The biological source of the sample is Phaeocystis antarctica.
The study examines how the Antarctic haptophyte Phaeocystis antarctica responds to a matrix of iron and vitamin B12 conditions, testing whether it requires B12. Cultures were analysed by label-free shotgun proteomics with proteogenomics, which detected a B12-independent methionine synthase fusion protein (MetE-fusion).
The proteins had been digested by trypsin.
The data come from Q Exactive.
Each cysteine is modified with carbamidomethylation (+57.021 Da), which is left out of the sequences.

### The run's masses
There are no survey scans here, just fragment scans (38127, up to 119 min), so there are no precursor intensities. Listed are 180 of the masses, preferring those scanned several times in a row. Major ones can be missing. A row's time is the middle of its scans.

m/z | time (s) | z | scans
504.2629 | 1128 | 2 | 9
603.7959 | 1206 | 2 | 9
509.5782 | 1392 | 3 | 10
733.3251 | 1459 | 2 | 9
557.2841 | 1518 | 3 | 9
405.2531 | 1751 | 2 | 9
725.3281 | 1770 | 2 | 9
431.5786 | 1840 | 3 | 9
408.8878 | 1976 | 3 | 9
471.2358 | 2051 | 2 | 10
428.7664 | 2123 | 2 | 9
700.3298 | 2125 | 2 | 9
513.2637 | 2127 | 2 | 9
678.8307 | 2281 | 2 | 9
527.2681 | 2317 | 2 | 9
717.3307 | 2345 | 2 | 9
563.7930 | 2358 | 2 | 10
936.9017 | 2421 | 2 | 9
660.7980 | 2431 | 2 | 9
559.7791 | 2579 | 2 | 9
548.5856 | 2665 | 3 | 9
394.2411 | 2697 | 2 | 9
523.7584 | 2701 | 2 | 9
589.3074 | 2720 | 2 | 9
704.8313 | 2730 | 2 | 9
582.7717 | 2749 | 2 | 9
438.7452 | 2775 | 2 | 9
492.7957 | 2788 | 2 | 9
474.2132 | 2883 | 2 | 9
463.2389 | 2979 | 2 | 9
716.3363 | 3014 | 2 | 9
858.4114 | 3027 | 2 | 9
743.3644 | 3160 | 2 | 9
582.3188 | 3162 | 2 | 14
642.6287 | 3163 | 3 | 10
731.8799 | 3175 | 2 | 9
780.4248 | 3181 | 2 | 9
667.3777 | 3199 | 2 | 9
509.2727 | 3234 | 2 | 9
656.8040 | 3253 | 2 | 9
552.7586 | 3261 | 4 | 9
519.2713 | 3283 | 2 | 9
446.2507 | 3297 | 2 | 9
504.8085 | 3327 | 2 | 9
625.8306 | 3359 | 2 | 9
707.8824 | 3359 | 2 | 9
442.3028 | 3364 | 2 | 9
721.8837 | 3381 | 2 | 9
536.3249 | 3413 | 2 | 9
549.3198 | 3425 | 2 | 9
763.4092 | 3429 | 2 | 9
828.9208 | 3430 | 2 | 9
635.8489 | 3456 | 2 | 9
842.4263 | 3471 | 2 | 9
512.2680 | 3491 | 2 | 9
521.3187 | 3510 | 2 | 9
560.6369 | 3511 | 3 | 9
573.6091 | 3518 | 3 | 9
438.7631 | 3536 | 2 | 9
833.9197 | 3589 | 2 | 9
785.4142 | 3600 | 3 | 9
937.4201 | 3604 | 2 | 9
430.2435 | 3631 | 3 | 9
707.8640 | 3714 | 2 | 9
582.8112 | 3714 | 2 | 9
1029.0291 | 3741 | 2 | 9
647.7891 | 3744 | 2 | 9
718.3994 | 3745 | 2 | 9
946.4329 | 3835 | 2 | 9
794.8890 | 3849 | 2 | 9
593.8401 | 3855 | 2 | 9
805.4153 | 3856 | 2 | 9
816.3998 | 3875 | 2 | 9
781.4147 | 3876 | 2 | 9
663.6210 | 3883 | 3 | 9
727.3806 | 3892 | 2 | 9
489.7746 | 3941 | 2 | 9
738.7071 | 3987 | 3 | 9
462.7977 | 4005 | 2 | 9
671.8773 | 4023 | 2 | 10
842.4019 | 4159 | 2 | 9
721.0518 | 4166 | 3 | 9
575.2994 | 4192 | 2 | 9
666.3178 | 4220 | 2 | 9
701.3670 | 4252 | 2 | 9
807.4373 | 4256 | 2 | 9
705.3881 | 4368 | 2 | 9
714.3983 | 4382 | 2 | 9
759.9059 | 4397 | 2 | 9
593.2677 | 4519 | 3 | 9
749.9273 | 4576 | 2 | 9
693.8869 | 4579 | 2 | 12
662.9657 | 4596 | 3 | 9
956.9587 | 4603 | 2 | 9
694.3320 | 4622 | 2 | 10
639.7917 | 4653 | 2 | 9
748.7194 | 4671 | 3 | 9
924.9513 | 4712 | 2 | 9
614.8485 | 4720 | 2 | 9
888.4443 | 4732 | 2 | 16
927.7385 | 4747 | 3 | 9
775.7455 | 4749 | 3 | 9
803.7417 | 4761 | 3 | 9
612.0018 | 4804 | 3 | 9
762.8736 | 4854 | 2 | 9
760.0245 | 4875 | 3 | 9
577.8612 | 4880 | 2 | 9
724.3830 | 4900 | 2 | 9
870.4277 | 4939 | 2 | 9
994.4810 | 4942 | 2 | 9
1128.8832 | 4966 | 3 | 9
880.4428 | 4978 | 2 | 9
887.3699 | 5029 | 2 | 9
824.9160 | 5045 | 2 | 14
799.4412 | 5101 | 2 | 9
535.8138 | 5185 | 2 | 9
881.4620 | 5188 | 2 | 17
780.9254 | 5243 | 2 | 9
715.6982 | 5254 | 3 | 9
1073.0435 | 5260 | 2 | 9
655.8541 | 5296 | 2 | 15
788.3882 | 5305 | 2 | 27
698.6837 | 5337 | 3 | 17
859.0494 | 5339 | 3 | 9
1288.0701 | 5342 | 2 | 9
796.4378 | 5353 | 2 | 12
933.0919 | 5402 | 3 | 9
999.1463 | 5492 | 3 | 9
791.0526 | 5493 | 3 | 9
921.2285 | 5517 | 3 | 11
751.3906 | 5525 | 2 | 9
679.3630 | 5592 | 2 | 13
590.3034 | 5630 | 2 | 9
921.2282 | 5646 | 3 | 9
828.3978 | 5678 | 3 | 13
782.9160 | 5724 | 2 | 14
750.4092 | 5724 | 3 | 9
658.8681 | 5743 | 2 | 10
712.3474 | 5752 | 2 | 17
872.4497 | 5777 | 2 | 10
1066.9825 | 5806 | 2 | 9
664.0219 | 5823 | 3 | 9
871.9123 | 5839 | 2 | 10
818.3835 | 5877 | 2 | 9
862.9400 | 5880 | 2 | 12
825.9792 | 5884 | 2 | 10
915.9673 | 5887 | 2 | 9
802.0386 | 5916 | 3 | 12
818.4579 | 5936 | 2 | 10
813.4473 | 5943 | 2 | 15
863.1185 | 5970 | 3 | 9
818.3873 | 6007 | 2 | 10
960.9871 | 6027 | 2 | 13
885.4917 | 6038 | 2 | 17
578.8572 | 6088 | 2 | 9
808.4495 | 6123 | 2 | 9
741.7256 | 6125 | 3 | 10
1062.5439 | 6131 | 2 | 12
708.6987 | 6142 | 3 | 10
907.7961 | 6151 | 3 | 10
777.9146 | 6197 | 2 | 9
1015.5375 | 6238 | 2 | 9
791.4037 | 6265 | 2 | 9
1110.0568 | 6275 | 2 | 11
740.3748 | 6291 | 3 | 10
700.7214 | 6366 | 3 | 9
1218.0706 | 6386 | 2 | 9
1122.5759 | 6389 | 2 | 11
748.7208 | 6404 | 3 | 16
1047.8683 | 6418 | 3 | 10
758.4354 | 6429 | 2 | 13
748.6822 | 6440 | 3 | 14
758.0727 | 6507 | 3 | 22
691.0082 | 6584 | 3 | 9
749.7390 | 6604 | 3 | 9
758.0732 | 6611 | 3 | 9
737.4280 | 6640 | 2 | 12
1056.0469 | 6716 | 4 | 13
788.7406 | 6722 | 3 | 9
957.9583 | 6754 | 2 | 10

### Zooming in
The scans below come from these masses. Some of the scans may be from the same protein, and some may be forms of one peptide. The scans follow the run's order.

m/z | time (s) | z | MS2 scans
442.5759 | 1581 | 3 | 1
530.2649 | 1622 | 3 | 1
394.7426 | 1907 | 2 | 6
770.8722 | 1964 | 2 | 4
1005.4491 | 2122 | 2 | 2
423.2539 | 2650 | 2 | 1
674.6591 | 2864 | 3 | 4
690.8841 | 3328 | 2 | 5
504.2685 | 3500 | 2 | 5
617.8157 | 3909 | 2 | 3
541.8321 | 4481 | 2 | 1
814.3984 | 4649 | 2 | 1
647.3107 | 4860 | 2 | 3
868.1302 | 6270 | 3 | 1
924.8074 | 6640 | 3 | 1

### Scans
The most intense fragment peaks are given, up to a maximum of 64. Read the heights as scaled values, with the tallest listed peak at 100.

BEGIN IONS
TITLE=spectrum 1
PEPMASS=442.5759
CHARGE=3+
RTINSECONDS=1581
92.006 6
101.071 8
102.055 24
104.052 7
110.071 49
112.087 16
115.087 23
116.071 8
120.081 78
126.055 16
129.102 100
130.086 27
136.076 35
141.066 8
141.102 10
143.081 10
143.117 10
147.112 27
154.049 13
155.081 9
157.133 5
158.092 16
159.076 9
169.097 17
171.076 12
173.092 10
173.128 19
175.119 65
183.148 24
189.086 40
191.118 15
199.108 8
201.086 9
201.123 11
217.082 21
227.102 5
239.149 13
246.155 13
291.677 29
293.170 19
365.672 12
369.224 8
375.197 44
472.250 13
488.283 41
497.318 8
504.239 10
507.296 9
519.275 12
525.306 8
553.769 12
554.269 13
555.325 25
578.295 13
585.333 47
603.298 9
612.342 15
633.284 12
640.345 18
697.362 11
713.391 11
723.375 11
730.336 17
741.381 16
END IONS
Top hit: SEVRPATPLAER
Conf.: firm
Other possibilities: n/a
Protein: Major facilitator superfamily (MFS) profile domain-containing protein (PANT1444_LOCUS564, A0A7S0DZB9)
Interpreted peaks: {"immonium E": 102.06, "immonium R-NH3": 112.09, "y1-NH3": 158.09, "y1": 175.12, "a2": 189.09, "b2": 217.08, "y5++": 293.17, "y3": 375.20, "b4": 472.25, "y4": 488.28, "y10++": 555.33, "y5": 585.33, "a6": 612.34, "b6": 640.35, "a7": 713.39, "b7-H2O": 723.38, "b7": 741.38}

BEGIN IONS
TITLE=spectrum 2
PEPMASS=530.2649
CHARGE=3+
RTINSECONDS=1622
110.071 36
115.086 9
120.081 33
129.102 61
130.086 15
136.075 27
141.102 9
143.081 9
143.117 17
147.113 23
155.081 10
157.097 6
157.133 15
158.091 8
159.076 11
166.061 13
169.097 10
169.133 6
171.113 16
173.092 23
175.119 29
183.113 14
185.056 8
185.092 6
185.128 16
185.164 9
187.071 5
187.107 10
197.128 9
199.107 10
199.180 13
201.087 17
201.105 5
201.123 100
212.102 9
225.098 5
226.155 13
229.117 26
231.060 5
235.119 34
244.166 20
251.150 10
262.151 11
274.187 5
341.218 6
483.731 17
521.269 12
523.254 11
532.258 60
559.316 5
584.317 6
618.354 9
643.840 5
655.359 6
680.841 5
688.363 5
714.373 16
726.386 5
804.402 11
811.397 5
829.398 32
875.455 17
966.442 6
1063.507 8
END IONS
Top hit: DITPVPHN[+0.9840]GCRPPK
Conf.: good
Other possibilities: n/a
Protein: Small ribosomal subunit protein uS11c (rps11, G9FI80)
Interpreted peaks: {"immonium H": 110.07, "y1-H2O": 129.10, "y1-NH3": 130.09, "y1": 147.11, "y3++": 171.11, "a2": 201.12, "y2-H2O": 226.16, "b2": 229.12, "y2": 244.17, "y3": 341.22, "y8++": 483.73, "y9++": 532.26, "y12++": 680.84, "y6": 714.37, "y7": 829.40, "y9": 1063.51}

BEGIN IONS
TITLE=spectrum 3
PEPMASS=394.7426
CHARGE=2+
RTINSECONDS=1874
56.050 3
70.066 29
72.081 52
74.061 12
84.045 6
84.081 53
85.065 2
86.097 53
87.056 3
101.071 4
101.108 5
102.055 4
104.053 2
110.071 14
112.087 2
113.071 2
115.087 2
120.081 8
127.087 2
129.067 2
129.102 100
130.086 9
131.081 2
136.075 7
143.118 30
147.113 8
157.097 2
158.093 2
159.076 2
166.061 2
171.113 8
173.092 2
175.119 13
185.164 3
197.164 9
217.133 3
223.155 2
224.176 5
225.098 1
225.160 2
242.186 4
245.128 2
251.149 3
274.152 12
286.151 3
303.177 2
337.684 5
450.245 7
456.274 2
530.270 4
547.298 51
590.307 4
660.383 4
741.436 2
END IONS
Top hit: unknown

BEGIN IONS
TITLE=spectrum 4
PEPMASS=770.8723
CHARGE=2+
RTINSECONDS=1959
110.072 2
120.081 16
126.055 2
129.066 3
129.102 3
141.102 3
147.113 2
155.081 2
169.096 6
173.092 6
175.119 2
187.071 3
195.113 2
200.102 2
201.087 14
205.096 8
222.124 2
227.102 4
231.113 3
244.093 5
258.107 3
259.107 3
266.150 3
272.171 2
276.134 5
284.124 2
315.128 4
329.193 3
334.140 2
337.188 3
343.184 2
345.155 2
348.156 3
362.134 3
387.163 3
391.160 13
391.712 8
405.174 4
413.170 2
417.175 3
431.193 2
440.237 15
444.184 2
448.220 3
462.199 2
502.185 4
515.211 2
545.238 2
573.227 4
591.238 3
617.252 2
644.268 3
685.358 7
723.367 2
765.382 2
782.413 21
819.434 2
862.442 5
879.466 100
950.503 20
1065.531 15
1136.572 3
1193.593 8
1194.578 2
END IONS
Top hit: not identified

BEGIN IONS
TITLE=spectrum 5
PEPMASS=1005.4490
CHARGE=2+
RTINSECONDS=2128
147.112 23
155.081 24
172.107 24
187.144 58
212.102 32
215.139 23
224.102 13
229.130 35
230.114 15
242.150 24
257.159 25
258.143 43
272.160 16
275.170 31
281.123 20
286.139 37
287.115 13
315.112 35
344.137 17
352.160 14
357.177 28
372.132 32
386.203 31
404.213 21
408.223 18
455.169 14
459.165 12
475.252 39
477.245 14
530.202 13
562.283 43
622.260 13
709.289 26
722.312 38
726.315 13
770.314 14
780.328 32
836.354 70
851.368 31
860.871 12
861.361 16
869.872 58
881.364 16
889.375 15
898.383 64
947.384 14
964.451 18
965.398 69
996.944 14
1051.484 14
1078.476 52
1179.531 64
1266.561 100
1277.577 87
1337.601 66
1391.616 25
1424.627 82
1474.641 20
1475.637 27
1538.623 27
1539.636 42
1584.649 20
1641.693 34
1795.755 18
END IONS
Top hit: TLGPGCSASTLENCSAEQK
Conf.: firm
Other possibilities: n/a
Protein: Thioredoxin domain-containing protein (PANT1444_LOCUS11708, A0A7S0EQ51)
Interpreted peaks: {"y1": 147.11, "internal GP": 155.08, "a2": 187.14, "internal GPG": 212.10, "b2": 215.14, "y2-H2O": 257.16, "y2-NH3": 258.14, "b3": 272.16, "y2": 275.17, "internal PGC": 315.11, "internal LEN": 357.18, "internal GPGC": 372.13, "y3-H2O": 386.20, "y3": 404.21, "b5-H2O": 408.22, "y4": 475.25, "y5": 562.28, "y6": 722.31, "b8-H2O": 726.32, "y7": 836.35, "y16-H2O++": 860.87, "y16-NH3++": 861.36, "y16++": 869.87, "y17-H2O++": 889.38, "y17++": 898.38, "y8-H2O": 947.38, "y8": 965.40, "y9": 1078.48, "y10": 1179.53, "y11": 1266.56, "y12": 1337.60, "y13": 1424.63, "y14": 1584.65, "y15": 1641.69, "y17": 1795.76}

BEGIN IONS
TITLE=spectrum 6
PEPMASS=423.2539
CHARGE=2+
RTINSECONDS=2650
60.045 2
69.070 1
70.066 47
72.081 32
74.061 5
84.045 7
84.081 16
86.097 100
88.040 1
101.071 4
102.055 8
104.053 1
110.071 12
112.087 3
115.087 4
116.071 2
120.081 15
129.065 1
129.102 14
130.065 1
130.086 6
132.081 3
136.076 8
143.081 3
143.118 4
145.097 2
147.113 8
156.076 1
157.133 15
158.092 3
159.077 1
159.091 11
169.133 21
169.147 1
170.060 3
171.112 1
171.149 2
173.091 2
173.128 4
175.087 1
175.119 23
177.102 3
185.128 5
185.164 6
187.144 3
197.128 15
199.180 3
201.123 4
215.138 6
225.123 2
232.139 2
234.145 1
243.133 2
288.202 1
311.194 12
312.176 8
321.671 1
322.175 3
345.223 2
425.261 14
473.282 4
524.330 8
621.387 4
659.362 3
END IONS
Top hit: [-17.0265]-QLPVIHR
Conf.: firm
Other possibilities: n/a
Protein: Ribosomal protein L15 (PANT1444_LOCUS1709, A0A7S0HAE4)
Interpreted peaks: {"immonium P": 70.07, "immonium V": 72.08, "a1": 84.05, "immonium L/I": 86.10, "immonium Q": 101.07, "immonium H": 110.07, "immonium R-NH3": 112.09, "y1-NH3": 158.09, "y1": 175.12, "a2": 197.13, "b2": 225.12, "y5++": 311.19, "y2": 312.18, "b3": 322.18, "y3": 425.26, "y4": 524.33, "y5": 621.39}

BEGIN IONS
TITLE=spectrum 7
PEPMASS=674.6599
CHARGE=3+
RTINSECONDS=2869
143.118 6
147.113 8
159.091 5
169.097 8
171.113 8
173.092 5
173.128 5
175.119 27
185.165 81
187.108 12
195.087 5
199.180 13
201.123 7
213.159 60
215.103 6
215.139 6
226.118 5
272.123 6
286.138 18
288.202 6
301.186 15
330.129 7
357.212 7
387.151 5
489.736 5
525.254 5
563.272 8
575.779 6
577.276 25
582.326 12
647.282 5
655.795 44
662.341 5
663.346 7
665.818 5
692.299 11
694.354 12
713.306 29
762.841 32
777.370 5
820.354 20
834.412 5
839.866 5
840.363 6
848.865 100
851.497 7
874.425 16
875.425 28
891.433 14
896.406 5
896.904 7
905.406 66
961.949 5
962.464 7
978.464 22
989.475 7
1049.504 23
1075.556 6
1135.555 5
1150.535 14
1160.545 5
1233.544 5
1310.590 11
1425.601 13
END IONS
Top hit: VLIGDVDCTASGK[+14.0157]DLCER
Conf.: good
Other possibilities: n/a
Protein: Thioredoxin domain-containing protein (PANT1444_LOCUS11708, A0A7S0EQ51)
Interpreted peaks: {"internal IG-CO": 143.12, "internal IG": 171.11, "internal TA": 173.09, "y1": 175.12, "a2": 185.17, "internal DV-CO": 187.11, "b2": 213.16, "internal DV": 215.10, "internal GDV": 272.12, "internal IGD": 286.14, "internal DVD": 330.13, "internal GDVD": 387.15, "y8++": 489.74, "y9++": 525.25, "y10++": 575.78, "y4": 577.28, "y11-NH3++": 647.28, "y11++": 655.80, "y5": 692.30, "y12++": 713.31, "y13++": 762.84, "y14++": 820.35, "y6": 834.41, "y15-H2O++": 839.87, "y15-H2O++ isotope": 840.36, "y15++": 848.87, "y7": 891.43, "y16-H2O++": 896.41, "y16-H2O++ isotope": 896.90, "y16++": 905.41, "y17++": 961.95, "y8": 978.46, "y9": 1049.50, "y11": 1310.59, "y12": 1425.60}

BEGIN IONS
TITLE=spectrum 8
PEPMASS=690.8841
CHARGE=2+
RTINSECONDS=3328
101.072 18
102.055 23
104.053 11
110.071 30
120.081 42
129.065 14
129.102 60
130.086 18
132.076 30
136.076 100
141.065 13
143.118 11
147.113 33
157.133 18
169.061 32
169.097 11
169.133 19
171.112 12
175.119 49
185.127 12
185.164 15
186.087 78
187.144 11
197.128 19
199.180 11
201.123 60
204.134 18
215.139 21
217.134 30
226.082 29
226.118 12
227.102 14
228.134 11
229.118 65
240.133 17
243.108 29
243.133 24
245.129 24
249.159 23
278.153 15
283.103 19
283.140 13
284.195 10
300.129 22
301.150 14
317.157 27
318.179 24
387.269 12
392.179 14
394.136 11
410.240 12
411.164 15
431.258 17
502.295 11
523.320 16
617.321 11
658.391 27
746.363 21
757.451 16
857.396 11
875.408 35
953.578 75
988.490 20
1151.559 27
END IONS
Top hit: GQNQPVVNLLNGK
Conf.: firm
Other possibilities: n/a
Protein: Carbamoyl phosphate synthase ATP-binding domain-containing protein (PANT1444_LOCUS1868, A0A7S0DZ91)
Interpreted peaks: {"immonium Q": 101.07, "y1-H2O": 129.10, "y1-NH3": 130.09, "y1": 147.11, "b2-NH3": 169.06, "b2": 186.09, "y2": 204.13, "b3-NH3": 283.10, "b3": 300.13, "y3-NH3": 301.15, "y3": 318.18, "internal PVVN": 410.24, "b4-NH3": 411.16, "y4": 431.26, "y6": 658.39, "y7": 757.45, "y9": 953.58}

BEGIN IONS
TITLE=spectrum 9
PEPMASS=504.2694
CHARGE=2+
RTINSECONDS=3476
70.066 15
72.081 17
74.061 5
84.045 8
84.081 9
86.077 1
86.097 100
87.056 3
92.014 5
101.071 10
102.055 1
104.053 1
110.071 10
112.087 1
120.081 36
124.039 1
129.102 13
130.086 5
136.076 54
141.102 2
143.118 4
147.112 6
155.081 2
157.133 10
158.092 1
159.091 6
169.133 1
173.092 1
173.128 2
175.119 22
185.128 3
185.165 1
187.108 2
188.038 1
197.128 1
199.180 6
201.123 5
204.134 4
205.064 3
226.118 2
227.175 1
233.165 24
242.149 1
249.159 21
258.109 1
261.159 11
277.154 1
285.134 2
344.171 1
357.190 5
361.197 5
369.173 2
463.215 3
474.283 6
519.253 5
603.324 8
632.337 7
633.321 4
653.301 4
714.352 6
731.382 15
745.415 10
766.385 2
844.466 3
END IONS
Top hit: YLQEIWR
Conf.: firm
Other possibilities: n/a
Protein: Ribosomal protein L15 (PANT1444_LOCUS1709, A0A7S0HAE4)
Interpreted peaks: {"immonium E-H2O": 84.05, "immonium L/I": 86.10, "immonium Q": 101.07, "immonium E": 102.06, "immonium R-NH3": 112.09, "immonium Y": 136.08, "y1-NH3": 158.09, "immonium W": 159.09, "y1": 175.12, "internal LQ": 242.15, "a2": 249.16, "internal QE": 258.11, "b2": 277.15, "y2-NH3": 344.17, "y5-H2O++": 357.19, "y2": 361.20, "y3": 474.28, "y4": 603.32, "y5-NH3": 714.35, "y5": 731.38, "y6": 844.47}

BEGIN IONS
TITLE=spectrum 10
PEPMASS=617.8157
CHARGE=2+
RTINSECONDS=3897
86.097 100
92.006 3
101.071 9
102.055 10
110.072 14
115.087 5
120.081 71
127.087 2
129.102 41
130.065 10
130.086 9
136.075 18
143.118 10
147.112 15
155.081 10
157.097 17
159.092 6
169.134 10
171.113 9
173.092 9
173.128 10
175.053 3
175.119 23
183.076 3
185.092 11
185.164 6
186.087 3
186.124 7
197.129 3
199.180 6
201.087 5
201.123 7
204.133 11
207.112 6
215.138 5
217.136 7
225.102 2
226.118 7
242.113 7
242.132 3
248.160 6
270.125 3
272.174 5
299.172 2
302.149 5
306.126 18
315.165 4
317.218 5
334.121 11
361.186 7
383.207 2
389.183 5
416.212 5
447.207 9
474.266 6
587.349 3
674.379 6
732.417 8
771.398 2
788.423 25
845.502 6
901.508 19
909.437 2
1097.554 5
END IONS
Top hit: M[+15.9949]WINSLGIER
Conf.: firm
Other possibilities: n/a
Protein: Calponin-homology (CH) domain-containing protein (PANT1444_LOCUS2998, A0A7S0E3S0)
Interpreted peaks: {"immonium L/I": 86.10, "immonium E": 102.06, "immonium W": 159.09, "y1": 175.12, "b2-CH4SO": 270.13, "a2": 306.13, "internal INS": 315.17, "b2": 334.12, "b3-CH4SO": 383.21, "b3": 447.21, "y4": 474.27, "y5": 587.35, "y6": 674.38, "y7-NH3": 771.40, "y7": 788.42, "y8": 901.51}

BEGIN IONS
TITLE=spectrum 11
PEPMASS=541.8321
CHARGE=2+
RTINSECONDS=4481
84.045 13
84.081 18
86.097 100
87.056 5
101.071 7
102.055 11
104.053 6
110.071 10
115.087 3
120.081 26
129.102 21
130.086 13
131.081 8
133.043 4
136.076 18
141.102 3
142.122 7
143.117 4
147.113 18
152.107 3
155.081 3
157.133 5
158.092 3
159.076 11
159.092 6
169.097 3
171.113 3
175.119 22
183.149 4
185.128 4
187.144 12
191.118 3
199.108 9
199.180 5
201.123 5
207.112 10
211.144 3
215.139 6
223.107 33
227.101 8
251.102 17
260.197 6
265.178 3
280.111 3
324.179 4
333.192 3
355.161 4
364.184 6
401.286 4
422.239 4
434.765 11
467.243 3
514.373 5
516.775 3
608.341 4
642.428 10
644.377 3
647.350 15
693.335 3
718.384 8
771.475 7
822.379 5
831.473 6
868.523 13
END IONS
Top hit: LTPEQILLR
Conf.: firm
Other possibilities: n/a
Protein: Calponin-homology (CH) domain-containing protein (PANT1444_LOCUS2998, A0A7S0E3S0)
Interpreted peaks: {"immonium E-H2O": 84.05, "immonium L/I": 86.10, "immonium Q": 101.07, "immonium E": 102.06, "y1-NH3": 158.09, "y1": 175.12, "a2": 187.14, "b2": 215.14, "internal PEQ": 355.16, "y3": 401.29, "y7++": 434.77, "y4": 514.37, "y5": 642.43, "y6": 771.48, "y7": 868.52}

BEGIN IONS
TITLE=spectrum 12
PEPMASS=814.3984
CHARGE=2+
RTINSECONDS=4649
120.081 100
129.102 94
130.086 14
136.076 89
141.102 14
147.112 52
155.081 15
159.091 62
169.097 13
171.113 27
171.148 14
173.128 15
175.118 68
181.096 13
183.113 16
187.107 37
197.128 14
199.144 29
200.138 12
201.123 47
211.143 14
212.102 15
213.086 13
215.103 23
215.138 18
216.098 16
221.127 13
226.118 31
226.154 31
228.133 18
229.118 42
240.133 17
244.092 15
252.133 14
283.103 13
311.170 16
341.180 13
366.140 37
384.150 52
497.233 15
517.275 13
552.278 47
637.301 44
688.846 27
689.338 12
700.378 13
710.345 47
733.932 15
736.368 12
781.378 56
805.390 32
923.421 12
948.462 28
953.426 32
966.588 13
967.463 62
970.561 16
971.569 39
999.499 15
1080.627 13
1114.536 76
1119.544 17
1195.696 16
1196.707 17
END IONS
Top hit: QGNTLFWASAGGSGFK
Conf.: good
Other possibilities: n/a
Protein: Small ribosomal subunit protein uS11c (rps11, G9FI80)
Interpreted peaks: {"immonium F": 120.08, "y1-H2O": 129.10, "y1-NH3": 130.09, "y1": 147.11, "immonium W": 159.09, "internal SAG": 216.10, "b3-NH3": 283.10, "b4-NH3": 384.15, "b5-NH3": 497.23, "y6": 552.28, "y8": 710.35, "y9": 781.38, "precursor-H2O++": 805.39, "y10": 967.46, "y11": 1114.54}

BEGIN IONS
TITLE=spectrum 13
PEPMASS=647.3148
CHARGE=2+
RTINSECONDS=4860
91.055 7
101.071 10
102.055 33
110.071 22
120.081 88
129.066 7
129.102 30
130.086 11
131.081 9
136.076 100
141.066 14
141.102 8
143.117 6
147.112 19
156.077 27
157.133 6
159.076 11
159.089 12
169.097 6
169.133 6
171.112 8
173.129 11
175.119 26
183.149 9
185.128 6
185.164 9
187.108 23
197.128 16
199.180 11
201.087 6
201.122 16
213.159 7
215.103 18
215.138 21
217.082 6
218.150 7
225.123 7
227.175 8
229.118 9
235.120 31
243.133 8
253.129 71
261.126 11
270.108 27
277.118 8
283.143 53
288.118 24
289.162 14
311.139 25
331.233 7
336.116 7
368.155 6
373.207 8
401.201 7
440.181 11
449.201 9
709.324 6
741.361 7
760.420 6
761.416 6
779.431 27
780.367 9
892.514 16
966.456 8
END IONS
Top hit: YFEIIM[+15.9949]IDPH
Conf.: firm
Other possibilities: n/a
Protein: Ribosomal protein L15 (PANT1444_LOCUS1709, A0A7S0HAE4)
Interpreted peaks: {"immonium E": 102.06, "immonium H": 110.07, "immonium F": 120.08, "immonium Y": 136.08, "y1": 156.08, "y2-H2O": 235.12, "y2": 253.13, "a2": 283.14, "b2": 311.14, "y3": 368.16, "b3": 440.18, "y6": 741.36}

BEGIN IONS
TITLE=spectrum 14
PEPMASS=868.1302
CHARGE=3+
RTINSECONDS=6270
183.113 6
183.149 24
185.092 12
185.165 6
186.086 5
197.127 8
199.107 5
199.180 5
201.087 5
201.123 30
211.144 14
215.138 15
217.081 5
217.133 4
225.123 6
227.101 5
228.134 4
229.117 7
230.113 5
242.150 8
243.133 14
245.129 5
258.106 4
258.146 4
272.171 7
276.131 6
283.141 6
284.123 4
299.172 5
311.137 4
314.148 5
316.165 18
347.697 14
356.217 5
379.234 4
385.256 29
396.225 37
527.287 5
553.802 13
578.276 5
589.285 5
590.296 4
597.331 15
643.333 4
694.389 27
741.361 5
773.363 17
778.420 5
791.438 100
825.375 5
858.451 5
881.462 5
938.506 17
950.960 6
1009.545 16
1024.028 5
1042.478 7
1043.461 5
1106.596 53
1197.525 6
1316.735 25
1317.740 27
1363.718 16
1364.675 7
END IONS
Top hit: SIVDENTEATLLPLPAFPPPDIPR
Conf.: good
Other possibilities: n/a
Protein: PDIA6-like C-terminal thioredoxin-like domain-containing protein (PANT1444_LOCUS13786, A0A7S0EVV5)
Interpreted peaks: {"b2-H2O": 183.11, "internal LP-CO": 183.15, "internal TL-H2O": 197.13, "internal EA": 201.09, "b2": 201.12, "internal LP": 211.14, "internal TL": 215.14, "internal FP-CO": 217.13, "internal DI": 229.12, "internal FP": 245.13, "y2": 272.17, "y5++": 299.17, "internal PAF": 316.17, "y6++": 347.70, "internal PLPA": 379.23, "y3": 385.26, "y7++": 396.23, "y10++": 553.80, "y5": 597.33, "y6": 694.39, "y7": 791.44, "y8": 938.51, "y9": 1009.55, "b10-H2O": 1042.48, "b10-NH3": 1043.46, "y10": 1106.60, "y12": 1316.74, "y12 isotope": 1317.74}

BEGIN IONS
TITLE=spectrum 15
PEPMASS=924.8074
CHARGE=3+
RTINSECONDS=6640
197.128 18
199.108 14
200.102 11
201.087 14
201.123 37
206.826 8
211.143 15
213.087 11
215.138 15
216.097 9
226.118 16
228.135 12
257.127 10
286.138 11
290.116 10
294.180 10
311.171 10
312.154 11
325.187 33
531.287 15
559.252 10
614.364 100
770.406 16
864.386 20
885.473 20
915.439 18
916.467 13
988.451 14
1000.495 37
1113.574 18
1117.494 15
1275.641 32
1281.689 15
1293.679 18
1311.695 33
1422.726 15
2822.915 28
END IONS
Top hit: GVPTDFVQQVFGWPTLDGVDPTQLR
Conf.: good
Other possibilities: n/a
Protein: Protein transport protein SEC23 (PANT1444_LOCUS20432, A0A7S0I4M6)
Interpreted peaks: {"internal LDG": 286.14, "internal VDP": 312.15, "y5": 614.36, "y8": 885.47, "y9": 1000.50, "y10": 1113.57, "b12": 1275.64, "y12-H2O": 1293.68, "y12": 1311.70}

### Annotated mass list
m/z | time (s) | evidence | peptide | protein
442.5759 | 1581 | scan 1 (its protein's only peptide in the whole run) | SEVRPATPLAER | Major facilitator superfamily (MFS) profile domain-containing protein (A0A7S0DZB9) (rests on one peptide)
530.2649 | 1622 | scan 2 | DITPVPHN[+0.9840]GCRPPK | rps11
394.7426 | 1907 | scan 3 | unknown | -
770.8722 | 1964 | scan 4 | unknown | -
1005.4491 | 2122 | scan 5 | TLGPGCSASTLENCSAEQK | Thioredoxin domain-containing protein (A0A7S0EQ51)
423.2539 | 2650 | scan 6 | [-17.0265]-QLPVIHR | Ribosomal protein L15 (A0A7S0HAE4)
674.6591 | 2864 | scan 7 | VLIGDVDCTASGK[+14.0157]DLCER | Thioredoxin domain-containing protein (A0A7S0EQ51)
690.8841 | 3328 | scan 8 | GQNQPVVNLLNGK | Carbamoyl phosphate synthase ATP-binding domain-containing protein (A0A7S0DZ91)
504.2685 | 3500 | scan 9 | YLQEIWR | Ribosomal protein L15 (A0A7S0HAE4)
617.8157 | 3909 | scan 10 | M[+15.9949]WINSLGIER | Calponin-homology (CH) domain-containing protein (A0A7S0E3S0)
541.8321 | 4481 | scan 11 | LTPEQILLR | Calponin-homology (CH) domain-containing protein (A0A7S0E3S0)
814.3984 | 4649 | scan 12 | QGNTLFWASAGGSGFK | rps11
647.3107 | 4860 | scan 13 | YFEIIM[+15.9949]IDPH | Ribosomal protein L15 (A0A7S0HAE4)
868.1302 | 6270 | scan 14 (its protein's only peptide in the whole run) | SIVDENTEATLLPLPAFPPPDIPR | PDIA6-like C-terminal thioredoxin-like domain-containing protein (A0A7S0EVV5) (rests on one peptide)
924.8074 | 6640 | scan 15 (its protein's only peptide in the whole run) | GVPTDFVQQVFGWPTLDGVDPTQLR | Protein transport protein SEC23 (A0A7S0I4M6) (rests on one peptide)

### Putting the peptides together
- Scans 2 and 12: 2 peptides of Small ribosomal subunit protein uS11c (rps11, G9FI80). These scans cover residues 39-54 and 113-126 of its 130 residues.
- Scans 5 and 7: 2 peptides of Thioredoxin domain-containing protein (PANT1444_LOCUS11708, A0A7S0EQ51). These scans cover residues 18-35 and 72-90 of its 170 residues.
- Scans 6, 9 and 13: 3 peptides of Ribosomal protein L15 (PANT1444_LOCUS1709, A0A7S0HAE4). These scans cover residues 6-12, 32-38 and 129-138 of its 204 residues.
- Scans 10 and 11: 2 peptides of Calponin-homology (CH) domain-containing protein (PANT1444_LOCUS2998, A0A7S0E3S0). These scans cover residues 77-85 and 214-223 of its 444 residues.